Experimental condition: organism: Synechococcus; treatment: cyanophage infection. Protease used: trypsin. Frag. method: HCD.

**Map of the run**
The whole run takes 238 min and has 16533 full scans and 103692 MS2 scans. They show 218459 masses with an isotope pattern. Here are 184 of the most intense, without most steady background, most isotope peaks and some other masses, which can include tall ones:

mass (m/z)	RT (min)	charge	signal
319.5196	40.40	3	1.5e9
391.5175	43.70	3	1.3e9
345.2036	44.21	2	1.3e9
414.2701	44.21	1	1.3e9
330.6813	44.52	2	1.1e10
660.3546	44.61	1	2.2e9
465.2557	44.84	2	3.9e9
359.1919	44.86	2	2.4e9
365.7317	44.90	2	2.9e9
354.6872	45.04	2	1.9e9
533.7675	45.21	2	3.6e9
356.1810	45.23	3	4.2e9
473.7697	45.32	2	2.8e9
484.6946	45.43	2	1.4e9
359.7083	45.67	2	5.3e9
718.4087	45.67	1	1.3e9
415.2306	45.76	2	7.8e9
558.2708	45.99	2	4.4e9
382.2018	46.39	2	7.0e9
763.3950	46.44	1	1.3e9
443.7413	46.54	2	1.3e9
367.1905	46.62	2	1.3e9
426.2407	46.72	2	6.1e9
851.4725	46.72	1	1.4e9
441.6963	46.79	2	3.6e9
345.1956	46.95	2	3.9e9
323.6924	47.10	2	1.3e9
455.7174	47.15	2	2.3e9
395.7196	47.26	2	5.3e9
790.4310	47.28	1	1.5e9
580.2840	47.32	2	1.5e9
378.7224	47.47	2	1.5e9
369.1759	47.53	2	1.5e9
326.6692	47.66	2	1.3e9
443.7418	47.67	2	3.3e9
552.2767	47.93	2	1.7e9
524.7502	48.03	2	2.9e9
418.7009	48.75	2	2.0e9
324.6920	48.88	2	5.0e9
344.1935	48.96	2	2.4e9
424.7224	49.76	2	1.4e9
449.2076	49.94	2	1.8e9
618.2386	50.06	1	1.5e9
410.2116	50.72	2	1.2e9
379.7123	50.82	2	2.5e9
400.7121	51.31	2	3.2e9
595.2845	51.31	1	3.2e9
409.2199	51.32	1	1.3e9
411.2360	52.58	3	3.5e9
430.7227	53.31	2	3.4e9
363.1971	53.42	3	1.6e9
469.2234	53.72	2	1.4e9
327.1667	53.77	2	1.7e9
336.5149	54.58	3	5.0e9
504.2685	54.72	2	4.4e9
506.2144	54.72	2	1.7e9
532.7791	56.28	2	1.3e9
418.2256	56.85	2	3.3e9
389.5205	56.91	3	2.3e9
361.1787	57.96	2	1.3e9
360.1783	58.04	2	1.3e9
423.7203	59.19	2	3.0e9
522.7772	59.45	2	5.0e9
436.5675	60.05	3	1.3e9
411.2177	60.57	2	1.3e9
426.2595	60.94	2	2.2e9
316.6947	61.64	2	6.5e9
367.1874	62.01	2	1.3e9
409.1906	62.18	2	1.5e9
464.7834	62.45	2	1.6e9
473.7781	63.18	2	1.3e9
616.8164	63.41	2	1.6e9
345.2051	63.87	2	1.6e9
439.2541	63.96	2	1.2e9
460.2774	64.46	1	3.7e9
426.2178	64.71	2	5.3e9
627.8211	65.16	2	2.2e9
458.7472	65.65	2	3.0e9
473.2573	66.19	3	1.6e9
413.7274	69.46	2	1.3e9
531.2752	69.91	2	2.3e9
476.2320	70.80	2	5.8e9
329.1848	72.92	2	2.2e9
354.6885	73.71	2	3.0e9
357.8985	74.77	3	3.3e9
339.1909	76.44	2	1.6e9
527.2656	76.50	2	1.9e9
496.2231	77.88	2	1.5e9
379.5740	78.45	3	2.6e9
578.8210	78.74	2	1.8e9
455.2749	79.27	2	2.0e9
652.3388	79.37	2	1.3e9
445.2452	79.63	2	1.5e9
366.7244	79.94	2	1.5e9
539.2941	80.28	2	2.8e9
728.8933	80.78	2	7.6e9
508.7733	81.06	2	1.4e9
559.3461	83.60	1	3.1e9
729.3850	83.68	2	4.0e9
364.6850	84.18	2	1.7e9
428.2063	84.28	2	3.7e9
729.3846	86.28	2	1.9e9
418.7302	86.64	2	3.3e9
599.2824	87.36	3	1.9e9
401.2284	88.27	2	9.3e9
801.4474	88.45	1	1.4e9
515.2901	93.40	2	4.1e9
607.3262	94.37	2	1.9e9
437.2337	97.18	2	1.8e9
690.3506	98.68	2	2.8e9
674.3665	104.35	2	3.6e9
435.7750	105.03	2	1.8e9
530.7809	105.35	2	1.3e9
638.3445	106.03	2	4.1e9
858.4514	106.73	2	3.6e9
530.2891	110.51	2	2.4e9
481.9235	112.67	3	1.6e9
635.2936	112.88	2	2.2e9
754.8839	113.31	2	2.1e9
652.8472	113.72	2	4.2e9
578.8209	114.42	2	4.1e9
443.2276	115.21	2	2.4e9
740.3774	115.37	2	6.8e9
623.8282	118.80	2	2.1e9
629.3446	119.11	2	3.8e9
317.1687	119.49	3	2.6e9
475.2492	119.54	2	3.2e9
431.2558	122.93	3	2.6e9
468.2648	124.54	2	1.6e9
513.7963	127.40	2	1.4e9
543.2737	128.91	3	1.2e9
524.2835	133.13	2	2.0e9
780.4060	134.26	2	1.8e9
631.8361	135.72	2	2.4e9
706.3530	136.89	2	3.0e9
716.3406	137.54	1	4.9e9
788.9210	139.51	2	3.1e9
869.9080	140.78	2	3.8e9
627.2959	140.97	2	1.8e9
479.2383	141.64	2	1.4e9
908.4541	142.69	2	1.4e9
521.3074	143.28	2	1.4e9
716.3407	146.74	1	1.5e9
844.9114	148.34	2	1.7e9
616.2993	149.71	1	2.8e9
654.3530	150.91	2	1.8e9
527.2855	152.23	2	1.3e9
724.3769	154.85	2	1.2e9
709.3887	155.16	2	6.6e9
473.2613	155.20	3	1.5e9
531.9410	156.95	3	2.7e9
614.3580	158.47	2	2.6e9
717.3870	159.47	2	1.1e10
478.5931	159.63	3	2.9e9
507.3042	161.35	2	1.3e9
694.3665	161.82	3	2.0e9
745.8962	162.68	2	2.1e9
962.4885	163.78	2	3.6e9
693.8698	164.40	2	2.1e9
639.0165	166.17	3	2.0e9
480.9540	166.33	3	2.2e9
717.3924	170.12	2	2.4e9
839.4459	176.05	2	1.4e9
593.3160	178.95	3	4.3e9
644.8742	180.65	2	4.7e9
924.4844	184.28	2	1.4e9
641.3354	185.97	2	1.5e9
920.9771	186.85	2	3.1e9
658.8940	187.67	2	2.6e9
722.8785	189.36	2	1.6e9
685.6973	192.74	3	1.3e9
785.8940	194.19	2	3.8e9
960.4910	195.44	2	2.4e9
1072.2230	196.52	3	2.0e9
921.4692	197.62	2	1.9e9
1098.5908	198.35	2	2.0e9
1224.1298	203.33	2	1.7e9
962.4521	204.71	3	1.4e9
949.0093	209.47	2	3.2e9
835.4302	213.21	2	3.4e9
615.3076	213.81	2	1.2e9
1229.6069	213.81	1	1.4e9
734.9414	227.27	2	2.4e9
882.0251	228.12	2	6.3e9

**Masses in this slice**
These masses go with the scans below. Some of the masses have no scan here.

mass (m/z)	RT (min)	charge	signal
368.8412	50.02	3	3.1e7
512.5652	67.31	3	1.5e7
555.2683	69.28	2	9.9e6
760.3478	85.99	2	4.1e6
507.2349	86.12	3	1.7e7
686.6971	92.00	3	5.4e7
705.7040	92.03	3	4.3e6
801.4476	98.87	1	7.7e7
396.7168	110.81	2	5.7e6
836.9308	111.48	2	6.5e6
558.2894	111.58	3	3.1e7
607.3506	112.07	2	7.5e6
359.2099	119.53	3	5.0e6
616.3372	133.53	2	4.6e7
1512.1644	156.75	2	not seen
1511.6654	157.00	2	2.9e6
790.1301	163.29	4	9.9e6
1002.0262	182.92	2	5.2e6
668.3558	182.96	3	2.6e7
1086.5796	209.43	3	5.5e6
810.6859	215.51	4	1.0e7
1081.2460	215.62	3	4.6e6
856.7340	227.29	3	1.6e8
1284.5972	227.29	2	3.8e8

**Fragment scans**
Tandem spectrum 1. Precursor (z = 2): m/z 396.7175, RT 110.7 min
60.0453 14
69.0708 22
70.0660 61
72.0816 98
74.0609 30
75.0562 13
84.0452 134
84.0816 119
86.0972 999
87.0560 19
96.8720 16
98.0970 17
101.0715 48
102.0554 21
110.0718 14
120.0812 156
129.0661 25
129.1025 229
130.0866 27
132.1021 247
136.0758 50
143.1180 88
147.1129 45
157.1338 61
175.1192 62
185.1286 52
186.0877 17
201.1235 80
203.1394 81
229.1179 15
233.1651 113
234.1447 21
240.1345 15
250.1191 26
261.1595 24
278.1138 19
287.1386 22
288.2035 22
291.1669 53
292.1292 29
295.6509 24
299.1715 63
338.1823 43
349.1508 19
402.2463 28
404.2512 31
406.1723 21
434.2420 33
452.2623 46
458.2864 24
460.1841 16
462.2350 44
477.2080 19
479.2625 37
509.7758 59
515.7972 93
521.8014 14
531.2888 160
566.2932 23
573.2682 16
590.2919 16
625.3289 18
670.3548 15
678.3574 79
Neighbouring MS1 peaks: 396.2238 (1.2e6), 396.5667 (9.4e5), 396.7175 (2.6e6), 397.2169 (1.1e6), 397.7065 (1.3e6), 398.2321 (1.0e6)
Peptide call: IANYQAI
Chance of being right: 0.95
Annotation: 84.0452 (immonium Q-NH3), 86.0972 (immonium L/I), 87.0560 (immonium N), 101.0715 (immonium Q), 132.1021 (y_1), 136.0758 (immonium Y), 157.1338 (a_2), 185.1286 (b_2), 203.1394 (y_2), 299.1715 (b_3), 349.1508 (internal-ANY), 406.1723 (internal-NYQ), 434.2420 (a_4), 462.2350 (b_4), 477.2080 (internal-ANYQ), 573.2682 (b_5-NH3), 590.2919 (b_5)

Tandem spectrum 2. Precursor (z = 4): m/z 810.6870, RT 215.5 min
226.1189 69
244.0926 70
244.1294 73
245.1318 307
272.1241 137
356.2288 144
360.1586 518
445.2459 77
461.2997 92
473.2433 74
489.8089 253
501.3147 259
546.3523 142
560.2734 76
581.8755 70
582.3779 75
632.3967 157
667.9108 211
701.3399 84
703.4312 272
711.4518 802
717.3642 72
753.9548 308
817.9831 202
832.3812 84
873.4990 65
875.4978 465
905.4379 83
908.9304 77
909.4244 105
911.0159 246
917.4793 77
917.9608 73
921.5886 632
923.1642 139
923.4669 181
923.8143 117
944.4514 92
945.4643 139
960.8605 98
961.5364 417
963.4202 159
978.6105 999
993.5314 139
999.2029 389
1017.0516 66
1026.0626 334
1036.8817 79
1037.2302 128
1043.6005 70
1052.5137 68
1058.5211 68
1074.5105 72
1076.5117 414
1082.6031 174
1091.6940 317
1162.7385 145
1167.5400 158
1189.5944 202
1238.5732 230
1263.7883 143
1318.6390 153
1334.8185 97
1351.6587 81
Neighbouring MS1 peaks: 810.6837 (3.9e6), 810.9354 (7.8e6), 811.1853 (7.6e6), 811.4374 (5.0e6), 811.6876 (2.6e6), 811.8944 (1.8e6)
Peptide call: MLDLSC[Carbamidomethyl]DKIIETADQTAATAIGPIPLPTKR
Chance of being right: 0.90
Annotation: 244.0926 (internal-DQ), 244.1294 (internal-DK), 245.1318 (b_2), 356.2288 (y_6^2), 360.1586 (b_3), 445.2459 (a_4), 461.2997 (y_8^2), 473.2433 (b_4), 489.8089 (y_9^2), 501.3147 (y_4), 546.3523 (y_10^2), 560.2734 (b_5), 581.8755 (y_11^2), 582.3779 (y_11^2 isotope), 632.3967 (y_12^2), 667.9108 (y_13^2), 701.3399 (b_12-H2O^2), 703.4312 (y_14^2), 711.4518 (y_6), 753.9548 (y_15^2), 817.9831 (y_16^2), 875.4978 (y_17^2), 908.9304 (b_16-H2O^2), 909.4244 (b_16-NH3^2), 911.0159 (y_18^2), 921.5886 (y_8), 923.1642 (y_26^3), 944.4514 (b_17-H2O^2), 960.8605 (y_27^3), 961.5364 (y_19^2), 963.4202 (b_8), 978.6105 (y_9), 999.2029 (y_28^3), 1017.0516 (y_20-H2O^2), 1026.0626 (y_20^2), 1076.5117 (b_9), 1082.6031 (y_21^2), 1091.6940 (y_10), 1162.7385 (y_11), 1189.5944 (b_10), 1263.7883 (y_12), 1318.6390 (b_11), 1334.8185 (y_13)

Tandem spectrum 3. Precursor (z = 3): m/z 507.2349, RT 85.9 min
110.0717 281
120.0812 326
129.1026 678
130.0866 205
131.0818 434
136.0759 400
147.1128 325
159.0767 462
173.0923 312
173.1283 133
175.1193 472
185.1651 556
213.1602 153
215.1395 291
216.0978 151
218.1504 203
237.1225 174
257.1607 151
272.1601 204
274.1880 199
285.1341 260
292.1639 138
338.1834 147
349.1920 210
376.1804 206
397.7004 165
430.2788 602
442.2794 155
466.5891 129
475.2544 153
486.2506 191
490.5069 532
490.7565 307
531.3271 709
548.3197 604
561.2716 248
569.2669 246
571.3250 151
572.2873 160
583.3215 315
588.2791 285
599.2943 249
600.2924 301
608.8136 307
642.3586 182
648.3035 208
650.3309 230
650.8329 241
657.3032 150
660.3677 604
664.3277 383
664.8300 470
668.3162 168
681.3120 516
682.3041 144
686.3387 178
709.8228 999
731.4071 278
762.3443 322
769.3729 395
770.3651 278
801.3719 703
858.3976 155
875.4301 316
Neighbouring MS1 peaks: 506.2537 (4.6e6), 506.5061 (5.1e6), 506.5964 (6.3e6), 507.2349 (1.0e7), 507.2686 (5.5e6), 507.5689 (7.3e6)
Peptide call: TGGEYHLNSPDMAK
Chance of being right: 0.99
Annotation: 110.0717 (immonium H), 129.1026 (y_1-H2O), 130.0866 (y_1-NH3), 131.0818 (a_2), 136.0759 (immonium Y), 147.1128 (y_1), 159.0767 (b_2), 216.0978 (b_3), 218.1504 (y_2), 349.1920 (y_3), 561.2716 (y_5), 588.2791 (y_10^2), 648.3035 (y_6), 681.3120 (y_12^2), 709.8228 (y_13^2), 762.3443 (y_7), 858.3976 (y_8-NH3), 875.4301 (y_8)

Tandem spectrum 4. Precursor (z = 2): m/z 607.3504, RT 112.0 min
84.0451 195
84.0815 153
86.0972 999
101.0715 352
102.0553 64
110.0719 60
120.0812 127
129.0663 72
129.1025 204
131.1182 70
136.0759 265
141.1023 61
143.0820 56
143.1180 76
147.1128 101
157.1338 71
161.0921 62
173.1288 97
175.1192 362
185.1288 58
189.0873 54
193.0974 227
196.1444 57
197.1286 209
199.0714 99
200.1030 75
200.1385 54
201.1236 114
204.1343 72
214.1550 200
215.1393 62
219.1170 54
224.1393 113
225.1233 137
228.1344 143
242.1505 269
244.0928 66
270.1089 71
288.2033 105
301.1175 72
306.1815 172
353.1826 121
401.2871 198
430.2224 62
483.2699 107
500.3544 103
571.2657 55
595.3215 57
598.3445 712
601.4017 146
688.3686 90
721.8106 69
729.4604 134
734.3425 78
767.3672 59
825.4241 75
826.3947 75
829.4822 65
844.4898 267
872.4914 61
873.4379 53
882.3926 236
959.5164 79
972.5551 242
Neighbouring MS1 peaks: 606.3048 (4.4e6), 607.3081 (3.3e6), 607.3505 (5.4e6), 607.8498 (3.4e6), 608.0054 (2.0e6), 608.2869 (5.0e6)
Peptide call: QLQDQTVLIR
Chance of being right: 0.99
Annotation: 84.0451 (immonium Q-NH3), 86.0972 (immonium L/I), 101.0715 (a_1), 173.1288 (internal-TV-CO), 175.1192 (y_1), 201.1236 (internal-TV), 214.1550 (a_2), 224.1393 (b_2-H2O), 225.1233 (b_2-NH3), 242.1505 (b_2), 244.0928 (internal-QD), 288.2033 (y_2), 353.1826 (b_3-NH3), 401.2871 (y_3), 500.3544 (y_4), 598.3445 (p-H2O^2), 601.4017 (y_5), 729.4604 (y_6), 844.4898 (y_7), 972.5551 (y_8)

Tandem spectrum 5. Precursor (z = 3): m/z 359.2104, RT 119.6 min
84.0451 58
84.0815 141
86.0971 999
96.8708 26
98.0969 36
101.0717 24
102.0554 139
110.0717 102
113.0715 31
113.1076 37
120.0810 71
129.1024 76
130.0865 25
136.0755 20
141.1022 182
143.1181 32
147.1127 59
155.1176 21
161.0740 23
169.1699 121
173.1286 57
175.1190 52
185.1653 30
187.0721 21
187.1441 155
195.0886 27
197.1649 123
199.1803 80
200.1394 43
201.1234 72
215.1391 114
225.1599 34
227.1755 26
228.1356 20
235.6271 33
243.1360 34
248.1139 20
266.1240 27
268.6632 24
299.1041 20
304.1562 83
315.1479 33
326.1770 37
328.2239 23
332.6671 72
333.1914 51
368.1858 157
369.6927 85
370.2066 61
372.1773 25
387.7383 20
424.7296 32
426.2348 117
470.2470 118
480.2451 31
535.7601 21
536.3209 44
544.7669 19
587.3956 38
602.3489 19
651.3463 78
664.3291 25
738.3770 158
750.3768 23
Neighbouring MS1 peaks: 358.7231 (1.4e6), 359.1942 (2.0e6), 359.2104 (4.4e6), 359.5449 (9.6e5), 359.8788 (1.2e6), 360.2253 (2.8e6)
Peptide call: no reliable match

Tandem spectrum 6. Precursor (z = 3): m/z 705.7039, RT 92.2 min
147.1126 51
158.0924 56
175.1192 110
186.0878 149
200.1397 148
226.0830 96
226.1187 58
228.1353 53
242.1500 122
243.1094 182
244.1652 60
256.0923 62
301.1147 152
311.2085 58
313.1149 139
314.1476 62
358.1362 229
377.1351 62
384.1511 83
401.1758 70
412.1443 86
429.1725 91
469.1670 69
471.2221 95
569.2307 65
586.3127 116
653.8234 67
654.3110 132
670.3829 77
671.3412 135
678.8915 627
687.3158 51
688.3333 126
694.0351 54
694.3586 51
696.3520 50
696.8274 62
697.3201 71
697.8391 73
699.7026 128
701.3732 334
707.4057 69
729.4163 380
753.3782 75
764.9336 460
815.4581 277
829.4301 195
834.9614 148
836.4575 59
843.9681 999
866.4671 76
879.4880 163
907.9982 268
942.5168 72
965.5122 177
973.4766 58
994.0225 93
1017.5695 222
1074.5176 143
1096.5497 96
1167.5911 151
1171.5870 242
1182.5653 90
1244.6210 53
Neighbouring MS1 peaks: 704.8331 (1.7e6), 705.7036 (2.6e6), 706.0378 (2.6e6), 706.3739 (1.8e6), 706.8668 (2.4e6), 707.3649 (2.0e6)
Peptide call: [Carbamidomethyl]-AGDGAGTATPPVARPTPPTAPR
Chance of being right: 0.80
Runners-up: something else 0.20
Annotation: 158.0924 (a_2), 175.1192 (y_1), 186.0878 (b_2), 301.1147 (b_3), 358.1362 (b_4), 401.1758 (a_5), 429.1725 (b_5), 569.2307 (b_7-H2O), 670.3829 (y_13-NH3^2), 678.8915 (y_13^2), 699.7026 (p-H2O^3), 729.4163 (y_14^2), 764.9336 (y_15^2), 815.4581 (y_16^2), 834.9614 (y_17-H2O^2), 836.4575 (y_8), 843.9681 (y_17^2), 879.4880 (y_18^2), 907.9982 (y_19^2), 965.5122 (y_20^2), 994.0225 (y_21^2)

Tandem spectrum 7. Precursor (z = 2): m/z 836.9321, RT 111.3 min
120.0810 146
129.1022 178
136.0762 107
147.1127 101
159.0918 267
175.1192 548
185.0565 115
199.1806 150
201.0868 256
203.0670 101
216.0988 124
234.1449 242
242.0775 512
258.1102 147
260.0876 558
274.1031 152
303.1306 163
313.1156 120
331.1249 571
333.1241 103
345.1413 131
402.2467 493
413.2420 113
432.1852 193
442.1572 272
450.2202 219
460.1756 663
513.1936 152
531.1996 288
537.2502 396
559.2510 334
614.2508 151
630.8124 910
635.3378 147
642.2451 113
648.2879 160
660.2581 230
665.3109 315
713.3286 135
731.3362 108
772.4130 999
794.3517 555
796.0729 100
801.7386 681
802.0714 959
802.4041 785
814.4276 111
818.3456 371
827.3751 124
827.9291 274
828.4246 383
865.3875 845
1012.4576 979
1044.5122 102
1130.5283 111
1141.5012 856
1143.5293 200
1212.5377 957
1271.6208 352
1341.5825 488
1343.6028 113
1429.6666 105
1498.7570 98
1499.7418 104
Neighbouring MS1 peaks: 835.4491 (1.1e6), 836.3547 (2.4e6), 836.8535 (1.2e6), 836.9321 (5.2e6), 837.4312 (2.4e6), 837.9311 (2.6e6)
Peptide call: ILADLSEEERDQVR
Chance of being right: 0.90
Annotation: 175.1192 (y_1), 199.1806 (a_2), 402.2467 (y_3), 413.2420 (b_4), 630.8124 (y_10^2), 802.4041 (y_6), 827.9291 (p-H2O^2), 828.4246 (p-NH3^2), 1130.5283 (y_9-NH3), 1271.6208 (b_11), 1429.6666 (y_12-NH3), 1498.7570 (b_13)
Probable co-eluting peptide: DSGAEAEFAEQSSESK (2+), giving 147.1127 (y_1), 203.0670 (b_2), 234.1449 (y_2), 260.0876 (b_3), 331.1249 (b_4), 450.2202 (y_4), 537.2502 (y_5), 665.3109 (y_6), 794.3517 (y_7), 865.3875 (y_8), 1012.4576 (y_9), 1141.5012 (y_10), 1212.5377 (y_11), 1341.5825 (y_12)

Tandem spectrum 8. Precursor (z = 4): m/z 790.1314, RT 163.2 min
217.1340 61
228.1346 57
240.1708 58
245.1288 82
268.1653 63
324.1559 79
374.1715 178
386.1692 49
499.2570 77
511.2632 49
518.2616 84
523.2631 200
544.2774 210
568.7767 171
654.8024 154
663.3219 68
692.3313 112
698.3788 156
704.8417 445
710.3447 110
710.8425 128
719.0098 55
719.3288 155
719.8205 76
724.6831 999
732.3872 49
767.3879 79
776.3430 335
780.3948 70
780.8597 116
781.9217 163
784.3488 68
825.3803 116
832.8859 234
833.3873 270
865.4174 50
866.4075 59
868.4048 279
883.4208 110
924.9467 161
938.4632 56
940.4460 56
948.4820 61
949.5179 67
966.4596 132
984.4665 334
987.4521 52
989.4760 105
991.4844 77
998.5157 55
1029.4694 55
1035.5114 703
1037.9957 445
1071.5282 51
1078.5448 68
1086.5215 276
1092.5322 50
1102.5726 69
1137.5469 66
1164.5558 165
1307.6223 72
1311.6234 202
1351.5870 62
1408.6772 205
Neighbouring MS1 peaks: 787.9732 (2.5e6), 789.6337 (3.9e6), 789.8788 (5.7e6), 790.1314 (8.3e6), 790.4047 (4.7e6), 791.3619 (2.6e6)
Peptide call: no peptide assigned

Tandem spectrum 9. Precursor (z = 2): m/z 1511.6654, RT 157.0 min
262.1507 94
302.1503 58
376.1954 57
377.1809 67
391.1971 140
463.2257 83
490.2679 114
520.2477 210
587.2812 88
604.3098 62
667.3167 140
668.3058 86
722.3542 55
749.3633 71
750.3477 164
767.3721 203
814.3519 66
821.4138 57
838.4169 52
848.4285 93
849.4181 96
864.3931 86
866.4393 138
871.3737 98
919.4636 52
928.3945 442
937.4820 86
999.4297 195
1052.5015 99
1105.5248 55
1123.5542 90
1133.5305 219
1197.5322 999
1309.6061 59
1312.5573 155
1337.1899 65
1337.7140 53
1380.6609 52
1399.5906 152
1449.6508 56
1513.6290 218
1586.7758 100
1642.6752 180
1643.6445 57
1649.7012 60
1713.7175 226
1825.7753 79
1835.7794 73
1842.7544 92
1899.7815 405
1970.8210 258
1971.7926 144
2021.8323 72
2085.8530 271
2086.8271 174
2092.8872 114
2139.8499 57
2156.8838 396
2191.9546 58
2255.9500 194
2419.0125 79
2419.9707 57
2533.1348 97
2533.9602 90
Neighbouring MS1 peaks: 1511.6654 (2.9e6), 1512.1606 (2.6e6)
Peptide call: FTAAVNYVADAGEAENSDPTAGGM[Oxidation]FGSNSR
Chance of being right: 0.99
Annotation: 262.1507 (y_2), 302.1503 (b_3-H2O), 376.1954 (y_3), 377.1809 (internal-VNY), 391.1971 (b_4), 463.2257 (y_4), 490.2679 (b_5), 520.2477 (y_5), 587.2812 (b_6-NH3), 604.3098 (b_6), 667.3167 (y_6), 749.3633 (b_7-H2O), 750.3477 (b_7-NH3), 767.3721 (b_7), 814.3519 (y_7), 848.4285 (b_8-H2O), 849.4181 (b_8-NH3), 864.3931 (y_9-CH4SO), 866.4393 (b_8), 871.3737 (y_8), 919.4636 (b_9-H2O), 928.3945 (y_9), 937.4820 (b_9), 999.4297 (y_10), 1052.5015 (b_10), 1105.5248 (b_11-H2O), 1123.5542 (b_11), 1133.5305 (y_12-CH4SO), 1197.5322 (y_12), 1309.6061 (b_13), 1312.5573 (y_13), 1399.5906 (y_14), 1513.6290 (y_15), 1642.6752 (y_16), 1713.7175 (y_17), 1825.7753 (b_18), 1835.7794 (y_19-CH4SO), 1842.7544 (y_18), 1899.7815 (y_19), 1970.8210 (y_20), 2021.8323 (y_21-CH4SO), 2085.8530 (y_21), 2092.8872 (y_22-CH4SO), 2139.8499 (y_22-NH3), 2156.8838 (y_22), 2191.9546 (b_23-NH3), 2255.9500 (y_23), 2419.0125 (y_24)

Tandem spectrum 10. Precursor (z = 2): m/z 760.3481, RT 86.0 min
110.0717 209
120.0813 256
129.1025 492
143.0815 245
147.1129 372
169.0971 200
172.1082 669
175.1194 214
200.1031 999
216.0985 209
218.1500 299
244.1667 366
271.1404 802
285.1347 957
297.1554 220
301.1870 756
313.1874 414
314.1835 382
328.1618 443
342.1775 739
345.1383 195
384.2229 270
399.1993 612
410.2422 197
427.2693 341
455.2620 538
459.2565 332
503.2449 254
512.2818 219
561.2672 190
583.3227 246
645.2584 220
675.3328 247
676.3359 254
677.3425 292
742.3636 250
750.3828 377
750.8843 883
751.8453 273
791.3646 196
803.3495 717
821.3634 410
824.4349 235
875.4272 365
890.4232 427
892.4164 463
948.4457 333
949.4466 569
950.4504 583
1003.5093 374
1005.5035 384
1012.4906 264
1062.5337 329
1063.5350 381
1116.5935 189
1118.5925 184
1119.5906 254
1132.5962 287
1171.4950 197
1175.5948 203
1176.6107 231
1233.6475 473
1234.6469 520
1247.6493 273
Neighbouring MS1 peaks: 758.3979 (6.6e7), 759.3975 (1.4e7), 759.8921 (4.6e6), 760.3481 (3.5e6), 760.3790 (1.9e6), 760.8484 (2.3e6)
Same neutral mass as scan 3, at another charge and at about the same time. Recurring here: scan 3's b_3, y_1, y_2, y_5 and y_8.
Peptide call: TGGEYHLNSPDMAK
Chance of being right: 0.90
Annotation: 110.0717 (immonium H), 129.1025 (y_1-H2O), 147.1129 (y_1), 216.0985 (b_3), 218.1500 (y_2), 345.1383 (b_4), 561.2672 (y_5), 645.2584 (b_6), 751.8453 (p-NH3^2), 875.4272 (y_8), 1012.4906 (y_9), 1171.4950 (b_11)

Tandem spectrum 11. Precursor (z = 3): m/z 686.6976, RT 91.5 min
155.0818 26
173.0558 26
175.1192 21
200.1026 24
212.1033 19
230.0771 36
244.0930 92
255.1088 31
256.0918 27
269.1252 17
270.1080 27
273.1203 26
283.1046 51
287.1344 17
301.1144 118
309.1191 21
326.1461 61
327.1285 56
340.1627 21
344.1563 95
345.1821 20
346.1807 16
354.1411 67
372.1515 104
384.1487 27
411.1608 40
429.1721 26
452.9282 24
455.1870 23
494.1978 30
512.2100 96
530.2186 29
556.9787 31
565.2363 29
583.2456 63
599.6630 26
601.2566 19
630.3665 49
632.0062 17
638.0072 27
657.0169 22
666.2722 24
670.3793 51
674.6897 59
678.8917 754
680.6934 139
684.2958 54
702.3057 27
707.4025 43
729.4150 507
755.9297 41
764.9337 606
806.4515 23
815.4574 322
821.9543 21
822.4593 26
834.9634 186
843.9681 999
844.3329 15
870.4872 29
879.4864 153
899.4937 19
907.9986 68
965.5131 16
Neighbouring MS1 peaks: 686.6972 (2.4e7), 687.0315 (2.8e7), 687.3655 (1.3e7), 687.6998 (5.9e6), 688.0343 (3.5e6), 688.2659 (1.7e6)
Peptide call: AGDGAGTATPPVARPTPPTAPR
Chance of being right: 0.90
Annotation: 173.0558 (internal-GD), 175.1192 (y_1), 230.0771 (internal-GDG), 244.0930 (b_3), 273.1203 (a_4), 283.1046 (b_4-H2O), 287.1344 (internal-GAGT), 301.1144 (b_4), 344.1563 (a_5), 354.1411 (b_5-H2O), 372.1515 (b_5), 411.1608 (b_6-H2O), 429.1721 (b_6), 512.2100 (b_7-H2O), 530.2186 (b_7), 583.2456 (b_8-H2O), 601.2566 (b_8), 630.3665 (y_12^2), 670.3793 (y_13-NH3^2), 678.8917 (y_13^2), 680.6934 (p-H2O^3), 684.2958 (b_9-H2O), 702.3057 (b_9), 729.4150 (y_14^2), 755.9297 (y_15-H2O^2), 764.9337 (y_15^2), 806.4515 (y_16-H2O^2), 815.4574 (y_16^2), 834.9634 (y_17-H2O^2), 843.9681 (y_17^2), 870.4872 (y_18-H2O^2), 879.4864 (y_18^2), 907.9986 (y_19^2), 965.5131 (y_20^2)

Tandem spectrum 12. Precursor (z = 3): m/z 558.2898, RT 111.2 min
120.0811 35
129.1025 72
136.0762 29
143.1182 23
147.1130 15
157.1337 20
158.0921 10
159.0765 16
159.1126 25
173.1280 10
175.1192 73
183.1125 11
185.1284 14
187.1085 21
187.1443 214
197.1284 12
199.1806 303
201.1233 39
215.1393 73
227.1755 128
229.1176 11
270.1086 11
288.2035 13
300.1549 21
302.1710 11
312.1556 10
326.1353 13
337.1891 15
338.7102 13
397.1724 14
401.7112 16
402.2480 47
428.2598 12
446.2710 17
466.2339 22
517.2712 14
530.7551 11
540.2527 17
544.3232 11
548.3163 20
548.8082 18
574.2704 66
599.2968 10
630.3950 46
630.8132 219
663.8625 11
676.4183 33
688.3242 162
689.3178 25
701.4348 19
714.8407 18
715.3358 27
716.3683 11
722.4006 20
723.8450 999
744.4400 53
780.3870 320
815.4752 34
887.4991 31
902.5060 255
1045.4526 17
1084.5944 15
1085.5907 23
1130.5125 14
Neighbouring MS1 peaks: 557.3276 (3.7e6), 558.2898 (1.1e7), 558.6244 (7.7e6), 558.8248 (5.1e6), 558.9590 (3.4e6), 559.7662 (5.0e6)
The same neutral mass as scan 7, in a different charge state and at about the same time. Recurring here: that scan's y_1, y_3 and y_10^2.
Peptide call: ILADLSEEERDQVR
Chance of being right: 0.99
Annotation: 157.1337 (internal-LA-CO), 158.0921 (y_1-NH3), 173.1280 (internal-LS-CO), 175.1192 (y_1), 183.1125 (internal-LS-H2O), 185.1284 (internal-LA), 199.1806 (a_2), 201.1233 (internal-LS), 227.1755 (b_2), 229.1176 (internal-DL), 300.1549 (internal-LAD), 337.1891 (y_5^2), 401.7112 (y_6^2), 402.2480 (y_3), 466.2339 (y_7^2), 517.2712 (y_4), 530.7551 (y_8^2), 574.2704 (y_9^2), 630.8132 (y_10^2), 688.3242 (y_11^2), 714.8407 (y_12-H2O^2), 715.3358 (y_12-NH3^2), 723.8450 (y_12^2), 780.3870 (y_13^2), 1130.5125 (y_9-NH3)

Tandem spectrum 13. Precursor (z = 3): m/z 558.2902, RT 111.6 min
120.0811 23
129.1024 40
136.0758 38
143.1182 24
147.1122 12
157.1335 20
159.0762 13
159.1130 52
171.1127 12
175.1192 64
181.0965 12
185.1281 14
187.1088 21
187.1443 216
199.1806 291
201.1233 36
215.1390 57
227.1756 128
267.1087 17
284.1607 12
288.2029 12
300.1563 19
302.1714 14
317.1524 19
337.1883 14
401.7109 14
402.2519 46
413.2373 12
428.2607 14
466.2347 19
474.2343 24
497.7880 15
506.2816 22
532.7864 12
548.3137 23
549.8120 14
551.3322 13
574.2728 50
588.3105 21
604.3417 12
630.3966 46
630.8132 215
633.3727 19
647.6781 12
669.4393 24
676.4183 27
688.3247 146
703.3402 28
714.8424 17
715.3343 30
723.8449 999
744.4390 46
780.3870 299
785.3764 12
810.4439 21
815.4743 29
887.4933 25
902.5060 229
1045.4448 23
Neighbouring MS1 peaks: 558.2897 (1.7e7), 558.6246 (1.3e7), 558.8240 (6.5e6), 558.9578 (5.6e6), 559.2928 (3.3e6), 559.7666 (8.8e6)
Same neutral mass as scan 7, at another charge and at about the same time. The peaks in common include that scan's b_4, y_1, y_3 and y_10^2.
Peptide call: ILADLSEEERDQVR
Chance of being right: 0.99
Annotation: 157.1335 (internal-LA-CO), 175.1192 (y_1), 185.1281 (internal-LA), 199.1806 (a_2), 201.1233 (internal-LS), 227.1756 (b_2), 300.1563 (internal-LAD), 337.1883 (y_5^2), 401.7109 (y_6^2), 402.2519 (y_3), 413.2373 (b_4), 466.2347 (y_7^2), 574.2728 (y_9^2), 630.8132 (y_10^2), 688.3247 (y_11^2), 714.8424 (y_12-H2O^2), 715.3343 (y_12-NH3^2), 723.8449 (y_12^2), 780.3870 (y_13^2)

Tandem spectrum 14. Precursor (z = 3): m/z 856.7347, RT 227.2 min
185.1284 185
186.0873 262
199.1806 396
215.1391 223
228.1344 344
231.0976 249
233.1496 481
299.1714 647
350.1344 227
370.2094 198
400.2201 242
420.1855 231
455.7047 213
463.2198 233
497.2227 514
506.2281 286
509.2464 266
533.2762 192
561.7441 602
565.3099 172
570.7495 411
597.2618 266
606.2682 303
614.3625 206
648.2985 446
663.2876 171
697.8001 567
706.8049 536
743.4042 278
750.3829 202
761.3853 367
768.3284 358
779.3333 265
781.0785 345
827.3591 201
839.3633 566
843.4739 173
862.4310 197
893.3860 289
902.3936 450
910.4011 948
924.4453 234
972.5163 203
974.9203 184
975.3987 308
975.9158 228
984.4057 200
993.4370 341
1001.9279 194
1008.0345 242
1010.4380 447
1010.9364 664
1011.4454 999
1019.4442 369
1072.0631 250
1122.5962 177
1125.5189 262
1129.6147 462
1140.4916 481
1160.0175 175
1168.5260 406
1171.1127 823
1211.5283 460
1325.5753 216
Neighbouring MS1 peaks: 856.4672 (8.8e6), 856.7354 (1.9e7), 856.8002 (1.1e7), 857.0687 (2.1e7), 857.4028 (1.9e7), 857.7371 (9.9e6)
Peptide call: SNHGLSGDAATEANSYIDYAINALT
Chance of being right: 0.99
Annotation: 185.1284 (internal-AI), 186.0873 (internal-AN), 215.1391 (y_2-H2O), 228.1344 (internal-IN), 231.0976 (internal-TE), 233.1496 (y_2), 299.1714 (internal-AIN), 350.1344 (internal-DYA), 370.2094 (internal-AINA), 400.2201 (y_4-H2O), 420.1855 (b_9^2), 455.7047 (b_10^2), 463.2198 (internal-IDYA), 497.2227 (b_11-H2O^2), 506.2281 (b_11^2), 509.2464 (b_5), 561.7441 (b_12-H2O^2), 570.7495 (b_12^2), 597.2618 (b_13-H2O^2), 606.2682 (b_13^2), 663.2876 (b_14^2), 697.8001 (b_15-H2O^2), 706.8049 (b_15^2), 768.3284 (b_8), 779.3333 (b_16-H2O^2), 839.3633 (b_9), 862.4310 (y_8-H2O), 902.3936 (b_18^2), 910.4011 (b_10), 974.9203 (b_19-H2O^2), 993.4370 (b_11-H2O), 1010.4380 (b_20-H2O^2), 1010.9364 (b_20-NH3^2), 1011.4454 (b_11), 1019.4442 (b_20^2), 1140.4916 (b_12), 1160.0175 (b_23-NH3^2), 1168.5260 (b_23^2), 1211.5283 (b_13), 1325.5753 (b_14)

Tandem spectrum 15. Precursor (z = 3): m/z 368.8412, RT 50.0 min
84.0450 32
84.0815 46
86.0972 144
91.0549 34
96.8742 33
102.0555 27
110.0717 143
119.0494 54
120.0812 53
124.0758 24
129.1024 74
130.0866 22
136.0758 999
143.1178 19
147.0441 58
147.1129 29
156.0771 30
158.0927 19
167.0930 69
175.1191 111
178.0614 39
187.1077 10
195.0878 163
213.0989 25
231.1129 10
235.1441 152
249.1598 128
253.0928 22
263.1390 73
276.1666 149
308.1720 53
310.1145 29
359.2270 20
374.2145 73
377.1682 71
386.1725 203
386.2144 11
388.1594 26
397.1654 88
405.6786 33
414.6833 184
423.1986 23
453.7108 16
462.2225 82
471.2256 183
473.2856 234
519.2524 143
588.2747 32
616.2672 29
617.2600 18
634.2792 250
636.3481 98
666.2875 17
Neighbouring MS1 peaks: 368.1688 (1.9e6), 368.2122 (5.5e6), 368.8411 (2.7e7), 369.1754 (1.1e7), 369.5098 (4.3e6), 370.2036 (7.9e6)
Peptide call: YLGHN[Deamidated]GGETR
Chance of being right: 0.98
Annotation: 84.0450 (immonium E-H2O), 86.0972 (immonium L/I), 102.0555 (immonium E), 110.0717 (immonium H), 136.0758 (immonium Y), 158.0927 (y_1-NH3), 167.0930 (internal-GH-CO), 175.1191 (y_1), 195.0878 (internal-GH), 249.1598 (a_2), 253.0928 (internal-HN[Deamidated]), 276.1666 (y_2), 308.1720 (internal-LGH), 310.1145 (internal-GHN[Deamidated]), 377.1682 (y_7-H2O^2), 386.1725 (y_7^2), 405.6786 (y_8-H2O^2), 414.6833 (y_8^2), 423.1986 (internal-LGHN[Deamidated]), 471.2256 (y_9^2), 519.2524 (y_5), 616.2672 (y_6-H2O), 634.2792 (y_6)

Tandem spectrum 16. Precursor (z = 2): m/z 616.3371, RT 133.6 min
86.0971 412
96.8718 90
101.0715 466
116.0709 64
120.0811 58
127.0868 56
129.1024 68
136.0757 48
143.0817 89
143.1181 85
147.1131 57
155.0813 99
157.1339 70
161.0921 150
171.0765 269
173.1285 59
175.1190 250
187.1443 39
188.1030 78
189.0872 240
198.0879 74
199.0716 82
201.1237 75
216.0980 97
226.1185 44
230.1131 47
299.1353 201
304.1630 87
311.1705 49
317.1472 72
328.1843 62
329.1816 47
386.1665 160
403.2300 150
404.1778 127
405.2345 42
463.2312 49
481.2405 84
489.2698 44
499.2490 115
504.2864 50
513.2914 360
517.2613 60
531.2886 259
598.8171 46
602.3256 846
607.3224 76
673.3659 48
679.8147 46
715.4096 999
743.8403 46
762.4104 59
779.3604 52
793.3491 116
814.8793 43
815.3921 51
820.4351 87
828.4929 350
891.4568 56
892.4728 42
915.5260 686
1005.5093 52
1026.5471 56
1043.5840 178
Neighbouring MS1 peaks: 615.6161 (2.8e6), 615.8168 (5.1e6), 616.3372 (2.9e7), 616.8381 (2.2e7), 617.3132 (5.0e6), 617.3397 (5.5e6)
Peptide call: STQSLLAQVER
Chance of being right: 0.99
Annotation: 86.0971 (immonium L/I), 101.0715 (immonium Q), 161.0921 (a_2), 171.0765 (b_2-H2O), 173.1285 (internal-SL-CO), 175.1190 (y_1), 188.1030 (internal-QS-CO), 189.0872 (b_2), 198.0879 (internal-QS-H2O), 201.1237 (internal-SL), 216.0980 (internal-QS), 230.1131 (internal-TQ), 299.1353 (b_3-H2O), 304.1630 (y_2), 311.1705 (internal-QSL-H2O), 317.1472 (b_3), 329.1816 (internal-QSL), 386.1665 (b_4-H2O), 403.2300 (y_3), 404.1778 (b_4), 489.2698 (a_5), 499.2490 (b_5-H2O), 513.2914 (y_9-H2O^2), 517.2613 (b_5), 531.2886 (y_4), 602.3256 (y_5), 715.4096 (y_6), 828.4929 (y_7), 915.5260 (y_8), 1043.5840 (y_9)

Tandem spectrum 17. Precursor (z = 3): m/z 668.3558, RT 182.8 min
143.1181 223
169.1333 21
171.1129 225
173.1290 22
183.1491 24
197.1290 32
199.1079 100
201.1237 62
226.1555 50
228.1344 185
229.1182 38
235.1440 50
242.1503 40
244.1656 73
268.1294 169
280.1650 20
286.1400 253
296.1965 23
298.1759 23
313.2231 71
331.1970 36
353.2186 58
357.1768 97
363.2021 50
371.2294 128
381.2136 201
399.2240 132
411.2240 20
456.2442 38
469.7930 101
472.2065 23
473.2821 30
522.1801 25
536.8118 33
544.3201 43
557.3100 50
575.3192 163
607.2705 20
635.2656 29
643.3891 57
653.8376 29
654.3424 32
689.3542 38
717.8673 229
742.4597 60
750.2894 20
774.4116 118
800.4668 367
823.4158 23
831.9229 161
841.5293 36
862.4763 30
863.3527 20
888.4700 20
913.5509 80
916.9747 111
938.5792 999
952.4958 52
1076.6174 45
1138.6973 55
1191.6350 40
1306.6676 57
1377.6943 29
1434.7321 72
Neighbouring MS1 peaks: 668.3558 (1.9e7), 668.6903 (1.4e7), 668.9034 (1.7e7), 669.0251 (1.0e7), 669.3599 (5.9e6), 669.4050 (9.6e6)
Peptide call: VAGLDLGADDYLPKPFSPK
Chance of being right: 0.99
Annotation: 143.1181 (a_2), 171.1129 (b_2), 201.1237 (internal-LD-CO), 226.1555 (y_2-H2O), 228.1344 (b_3), 229.1182 (internal-LD), 242.1503 (internal-AGL), 244.1656 (y_2), 331.1970 (y_3), 357.1768 (internal-AGLD), 456.2442 (b_5), 557.3100 (y_5-H2O), 575.3192 (y_5), 653.8376 (y_11^2), 654.3424 (y_11^2 isotope), 689.3542 (y_12^2), 717.8673 (y_13^2), 774.4116 (y_14^2), 800.4668 (y_7), 823.4158 (y_15-NH3^2), 831.9229 (y_15^2), 888.4700 (y_16^2), 913.5509 (y_8), 916.9747 (y_17^2), 952.4958 (y_18^2), 1076.6174 (y_9), 1191.6350 (y_10), 1306.6676 (y_11), 1377.6943 (y_12), 1434.7321 (y_13)
Probable co-eluting peptide: TPSIPVVVAGALGR (2+), giving 199.1079 (b_2), 286.1400 (b_3), 399.2240 (b_4), 473.2821 (y_5), 544.3201 (y_6), 643.3891 (y_7), 742.4597 (y_8), 841.5293 (y_9), 938.5792 (y_10), 1138.6973 (y_12)

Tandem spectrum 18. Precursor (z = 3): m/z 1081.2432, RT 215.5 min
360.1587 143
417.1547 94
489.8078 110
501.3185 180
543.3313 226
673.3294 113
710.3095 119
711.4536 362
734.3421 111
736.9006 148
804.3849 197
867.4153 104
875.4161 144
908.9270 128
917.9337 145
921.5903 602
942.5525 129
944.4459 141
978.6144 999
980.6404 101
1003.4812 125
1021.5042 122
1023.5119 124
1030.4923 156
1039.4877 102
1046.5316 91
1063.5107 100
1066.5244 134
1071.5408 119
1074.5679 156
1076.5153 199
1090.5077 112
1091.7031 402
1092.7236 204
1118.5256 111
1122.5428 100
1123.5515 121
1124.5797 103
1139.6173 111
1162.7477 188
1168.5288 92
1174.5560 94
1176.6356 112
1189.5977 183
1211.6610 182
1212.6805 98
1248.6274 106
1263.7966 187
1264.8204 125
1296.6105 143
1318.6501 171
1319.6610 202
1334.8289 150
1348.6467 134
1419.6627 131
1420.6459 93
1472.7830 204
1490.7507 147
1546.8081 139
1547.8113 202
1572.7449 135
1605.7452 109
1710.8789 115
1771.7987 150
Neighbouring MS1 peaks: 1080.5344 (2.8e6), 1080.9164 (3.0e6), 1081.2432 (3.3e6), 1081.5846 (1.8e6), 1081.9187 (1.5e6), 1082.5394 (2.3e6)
Peptide call: MLDLSC[Carbamidomethyl]DKIIETADQTAATAIGPIPLPTKR isolated at M+2
Chance of being right: 0.99
Annotation: 360.1587 (b_3), 489.8078 (y_9^2), 501.3185 (y_4), 711.4536 (y_6), 867.4153 (b_15^2), 908.9270 (b_16-H2O^2), 917.9337 (b_16^2), 921.5903 (y_8), 944.4459 (b_17-H2O^2), 978.6144 (y_9), 1030.4923 (b_19-H2O^2), 1039.4877 (b_19^2), 1074.5679 (p-H2O^3), 1076.5153 (b_9), 1091.7031 (y_10), 1122.5428 (b_21-H2O^2), 1162.7477 (y_11), 1189.5977 (b_10), 1263.7966 (y_12), 1318.6501 (b_11), 1319.6610 (b_11 isotope), 1334.8289 (y_13), 1419.6627 (b_12), 1490.7507 (b_13), 1605.7452 (b_14)

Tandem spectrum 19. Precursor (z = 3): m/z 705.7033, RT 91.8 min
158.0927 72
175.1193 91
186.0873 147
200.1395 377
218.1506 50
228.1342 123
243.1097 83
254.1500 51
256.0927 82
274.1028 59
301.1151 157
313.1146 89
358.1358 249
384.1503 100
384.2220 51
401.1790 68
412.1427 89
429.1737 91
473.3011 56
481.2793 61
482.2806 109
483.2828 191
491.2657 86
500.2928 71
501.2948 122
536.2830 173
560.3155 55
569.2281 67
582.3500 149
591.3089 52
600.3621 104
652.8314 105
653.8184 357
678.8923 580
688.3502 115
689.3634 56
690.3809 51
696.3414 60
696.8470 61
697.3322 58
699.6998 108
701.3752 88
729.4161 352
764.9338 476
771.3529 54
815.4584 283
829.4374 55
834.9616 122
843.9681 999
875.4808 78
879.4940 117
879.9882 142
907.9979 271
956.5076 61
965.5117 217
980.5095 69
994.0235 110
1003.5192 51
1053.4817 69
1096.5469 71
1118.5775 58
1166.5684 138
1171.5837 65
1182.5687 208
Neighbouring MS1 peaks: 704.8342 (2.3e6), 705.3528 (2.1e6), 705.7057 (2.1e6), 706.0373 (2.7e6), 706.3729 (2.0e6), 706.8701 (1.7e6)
Peptide call: [Carbamidomethyl]-AGDGAGTATPPVARPTPPTAPR
Chance of being right: 0.35
Runners-up: something else 0.65
Annotation: 158.0927 (a_2), 175.1193 (y_1), 186.0873 (b_2), 301.1151 (b_3), 358.1358 (b_4), 401.1790 (a_5), 429.1737 (b_5), 569.2281 (b_7-H2O), 678.8923 (y_13^2), 699.6998 (p-H2O^3), 729.4161 (y_14^2), 764.9338 (y_15^2), 815.4584 (y_16^2), 834.9616 (y_17-H2O^2), 843.9681 (y_17^2), 879.4940 (y_18^2), 879.9882 (y_18^2 isotope), 907.9979 (y_19^2), 956.5076 (y_20-H2O^2), 965.5117 (y_20^2), 994.0235 (y_21^2)

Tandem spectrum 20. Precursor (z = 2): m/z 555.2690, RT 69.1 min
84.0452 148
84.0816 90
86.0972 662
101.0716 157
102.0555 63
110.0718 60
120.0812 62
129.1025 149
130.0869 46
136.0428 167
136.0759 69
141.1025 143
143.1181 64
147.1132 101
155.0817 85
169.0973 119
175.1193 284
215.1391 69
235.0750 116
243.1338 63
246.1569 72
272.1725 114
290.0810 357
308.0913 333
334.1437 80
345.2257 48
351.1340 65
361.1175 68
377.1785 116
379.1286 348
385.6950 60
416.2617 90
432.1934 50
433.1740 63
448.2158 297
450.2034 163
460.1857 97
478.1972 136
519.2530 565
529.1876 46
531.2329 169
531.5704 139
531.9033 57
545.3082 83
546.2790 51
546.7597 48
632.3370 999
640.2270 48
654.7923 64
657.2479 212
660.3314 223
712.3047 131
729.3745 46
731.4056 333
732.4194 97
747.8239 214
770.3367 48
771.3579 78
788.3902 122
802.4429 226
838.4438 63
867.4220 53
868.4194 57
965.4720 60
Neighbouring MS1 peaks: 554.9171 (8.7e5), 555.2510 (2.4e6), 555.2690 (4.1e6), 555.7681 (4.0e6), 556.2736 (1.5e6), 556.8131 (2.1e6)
Peptide call: GSM[Dioxidation]AVLAASDR
Chance of being right: 0.90
Annotation: 86.0972 (immonium L/I), 175.1193 (y_1), 235.0750 (internal-M[Dioxidation]A), 290.0810 (b_3-H2O), 308.0913 (b_3), 334.1437 (internal-M[Dioxidation]AV), 351.1340 (a_4), 361.1175 (b_4-H2O), 377.1785 (y_3), 379.1286 (b_4), 448.2158 (y_4), 450.2034 (a_5), 460.1857 (b_5-H2O), 478.1972 (b_5), 519.2530 (y_5), 546.7597 (p-NH3^2), 632.3370 (y_6), 731.4056 (y_7), 802.4429 (y_8), 965.4720 (y_9)

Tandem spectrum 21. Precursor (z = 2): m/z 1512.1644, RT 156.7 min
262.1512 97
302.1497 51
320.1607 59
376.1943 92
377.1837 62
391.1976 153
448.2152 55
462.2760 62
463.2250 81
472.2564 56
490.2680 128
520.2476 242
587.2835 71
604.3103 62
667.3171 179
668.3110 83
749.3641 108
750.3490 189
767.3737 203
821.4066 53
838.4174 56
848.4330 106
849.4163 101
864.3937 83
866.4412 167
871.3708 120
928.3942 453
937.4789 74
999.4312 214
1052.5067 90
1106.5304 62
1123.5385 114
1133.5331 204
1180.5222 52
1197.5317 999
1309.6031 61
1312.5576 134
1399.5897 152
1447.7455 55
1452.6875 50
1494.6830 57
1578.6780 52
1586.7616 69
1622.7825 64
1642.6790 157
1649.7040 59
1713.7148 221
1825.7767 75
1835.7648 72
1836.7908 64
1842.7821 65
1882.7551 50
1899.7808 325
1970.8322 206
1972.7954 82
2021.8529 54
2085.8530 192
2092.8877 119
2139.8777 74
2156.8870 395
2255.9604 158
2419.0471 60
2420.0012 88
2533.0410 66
Peptide call: FTAAVNYVADAGEAENSDPTAGGM[Oxidation]FGSNSR isolated at M+1
Chance of being right: 0.99
Annotation: 262.1512 (y_2), 302.1497 (b_3-H2O), 320.1607 (b_3), 376.1943 (y_3), 377.1837 (internal-VNY), 391.1976 (b_4), 463.2250 (y_4), 472.2564 (b_5-H2O), 490.2680 (b_5), 520.2476 (y_5), 587.2835 (b_6-NH3), 604.3103 (b_6), 667.3171 (y_6), 749.3641 (b_7-H2O), 750.3490 (b_7-NH3), 767.3737 (b_7), 848.4330 (b_8-H2O), 849.4163 (b_8-NH3), 864.3937 (y_9-CH4SO), 866.4412 (b_8), 871.3708 (y_8), 928.3942 (y_9), 937.4789 (b_9), 999.4312 (y_10), 1052.5067 (b_10), 1123.5385 (b_11), 1133.5331 (y_12-CH4SO), 1197.5317 (y_12), 1309.6031 (b_13), 1312.5576 (y_13), 1399.5897 (y_14), 1578.6780 (y_16-CH4SO), 1642.6790 (y_16), 1713.7148 (y_17), 1825.7767 (b_18), 1882.7551 (y_19-NH3), 1899.7808 (y_19), 1970.8322 (y_20), 2021.8529 (y_21-CH4SO), 2085.8530 (y_21), 2092.8877 (y_22-CH4SO), 2156.8870 (y_22), 2255.9604 (y_23), 2533.0410 (y_25)

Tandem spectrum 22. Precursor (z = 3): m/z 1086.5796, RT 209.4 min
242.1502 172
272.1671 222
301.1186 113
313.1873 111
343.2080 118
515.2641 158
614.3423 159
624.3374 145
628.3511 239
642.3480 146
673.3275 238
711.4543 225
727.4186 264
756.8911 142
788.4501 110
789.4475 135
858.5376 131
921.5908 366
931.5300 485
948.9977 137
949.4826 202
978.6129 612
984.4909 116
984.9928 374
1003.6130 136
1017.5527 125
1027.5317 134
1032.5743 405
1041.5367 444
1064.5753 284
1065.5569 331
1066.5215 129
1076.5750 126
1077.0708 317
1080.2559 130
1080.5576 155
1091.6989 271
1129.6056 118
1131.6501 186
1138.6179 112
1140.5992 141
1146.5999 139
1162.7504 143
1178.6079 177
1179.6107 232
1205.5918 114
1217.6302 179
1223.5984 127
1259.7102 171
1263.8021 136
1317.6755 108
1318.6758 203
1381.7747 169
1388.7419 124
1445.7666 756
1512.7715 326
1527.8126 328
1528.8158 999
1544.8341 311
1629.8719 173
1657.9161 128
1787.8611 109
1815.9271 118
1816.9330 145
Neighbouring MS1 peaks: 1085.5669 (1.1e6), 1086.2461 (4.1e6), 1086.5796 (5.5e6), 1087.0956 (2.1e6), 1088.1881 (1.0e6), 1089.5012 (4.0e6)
Peptide call: M[Oxidation]LDLSC[Carbamidomethyl]DKIIETADQTAATAIGPIPLPTKR isolated at M+2
Chance of being right: 0.60
Runners-up: something else 0.40
Annotation: 711.4543 (y_6), 921.5908 (y_8), 978.6129 (y_9), 1017.5527 (y_20-NH3^2), 1064.5753 (p-CH4SO^3), 1091.6989 (y_10), 1205.5918 (b_10)

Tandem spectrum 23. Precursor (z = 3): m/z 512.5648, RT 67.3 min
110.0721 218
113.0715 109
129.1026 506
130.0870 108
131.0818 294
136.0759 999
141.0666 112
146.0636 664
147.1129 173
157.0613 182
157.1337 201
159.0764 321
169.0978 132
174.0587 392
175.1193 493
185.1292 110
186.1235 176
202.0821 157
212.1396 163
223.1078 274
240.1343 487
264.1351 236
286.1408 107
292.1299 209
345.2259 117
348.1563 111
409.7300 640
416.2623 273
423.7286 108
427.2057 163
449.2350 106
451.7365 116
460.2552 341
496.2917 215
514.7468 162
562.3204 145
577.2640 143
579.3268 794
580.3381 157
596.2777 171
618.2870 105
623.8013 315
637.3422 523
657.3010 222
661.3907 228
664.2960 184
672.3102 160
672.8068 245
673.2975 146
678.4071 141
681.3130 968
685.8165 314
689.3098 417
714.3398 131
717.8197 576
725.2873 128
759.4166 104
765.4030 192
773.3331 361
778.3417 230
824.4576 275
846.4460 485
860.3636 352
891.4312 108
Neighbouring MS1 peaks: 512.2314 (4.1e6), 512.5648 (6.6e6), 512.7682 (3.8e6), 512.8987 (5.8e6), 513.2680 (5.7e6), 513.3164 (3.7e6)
Compared with scan 3, the neutral mass is about 15.99 Da heavier. Shared peaks include scan 3's b_2 and y_1. Shifted by that mass, divided by the ion's charge: that scan's y_5 to 577.2640, y_6 to 664.2960, y_7 to 778.3417, y_8 to 891.4312, y_10^2 to 596.2777.
Peptide call: TGGEYHLNSPDM[Oxidation]AK
Chance of being right: 0.99
Annotation: 110.0721 (immonium H), 129.1026 (y_1-H2O), 130.0870 (y_1-NH3), 131.0818 (a_2), 136.0759 (immonium Y), 141.0666 (b_2-H2O), 147.1129 (y_1), 159.0764 (b_2), 348.1563 (y_3-NH3), 514.7468 (y_9^2), 577.2640 (y_5), 596.2777 (y_10^2), 664.2960 (y_6), 685.8165 (y_13-CH4SO^2), 689.3098 (y_12^2), 714.3398 (y_7-CH4SO), 717.8197 (y_13^2), 778.3417 (y_7), 891.4312 (y_8)

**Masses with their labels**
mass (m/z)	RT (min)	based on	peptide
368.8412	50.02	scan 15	YLGHN[Deamidated]GGETR
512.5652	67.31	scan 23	TGGEYHLNSPDM[Oxidation]AK
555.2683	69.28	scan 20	GSM[Dioxidation]AVLAASDR
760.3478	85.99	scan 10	TGGEYHLNSPDMAK
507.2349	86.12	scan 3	TGGEYHLNSPDMAK
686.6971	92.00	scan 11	AGDGAGTATPPVARPTPPTAPR
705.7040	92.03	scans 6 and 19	[Carbamidomethyl]-AGDGAGTATPPVARPTPPTAPR (uncertain)
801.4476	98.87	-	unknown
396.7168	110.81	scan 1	IANYQAI
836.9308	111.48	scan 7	ILADLSEEERDQVR
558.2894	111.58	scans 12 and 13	ILADLSEEERDQVR
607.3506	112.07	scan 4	QLQDQTVLIR
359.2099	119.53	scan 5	unknown
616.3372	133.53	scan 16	STQSLLAQVER
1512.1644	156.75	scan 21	FTAAVNYVADAGEAENSDPTAGGM[Oxidation]FGSNSR isolated at M+1
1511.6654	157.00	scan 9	FTAAVNYVADAGEAENSDPTAGGM[Oxidation]FGSNSR
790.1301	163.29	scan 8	unknown
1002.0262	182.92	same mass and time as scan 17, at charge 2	VAGLDLGADDYLPKPFSPK
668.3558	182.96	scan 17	VAGLDLGADDYLPKPFSPK
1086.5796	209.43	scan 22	M[Oxidation]LDLSC[Carbamidomethyl]DKIIETADQTAATAIGPIPLPTKR isolated at M+2 (uncertain)
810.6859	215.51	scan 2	MLDLSC[Carbamidomethyl]DKIIETADQTAATAIGPIPLPTKR
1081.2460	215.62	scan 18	MLDLSC[Carbamidomethyl]DKIIETADQTAATAIGPIPLPTKR isolated at M+2
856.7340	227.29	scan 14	SNHGLSGDAATEANSYIDYAINALT
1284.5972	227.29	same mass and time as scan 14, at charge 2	SNHGLSGDAATEANSYIDYAINALT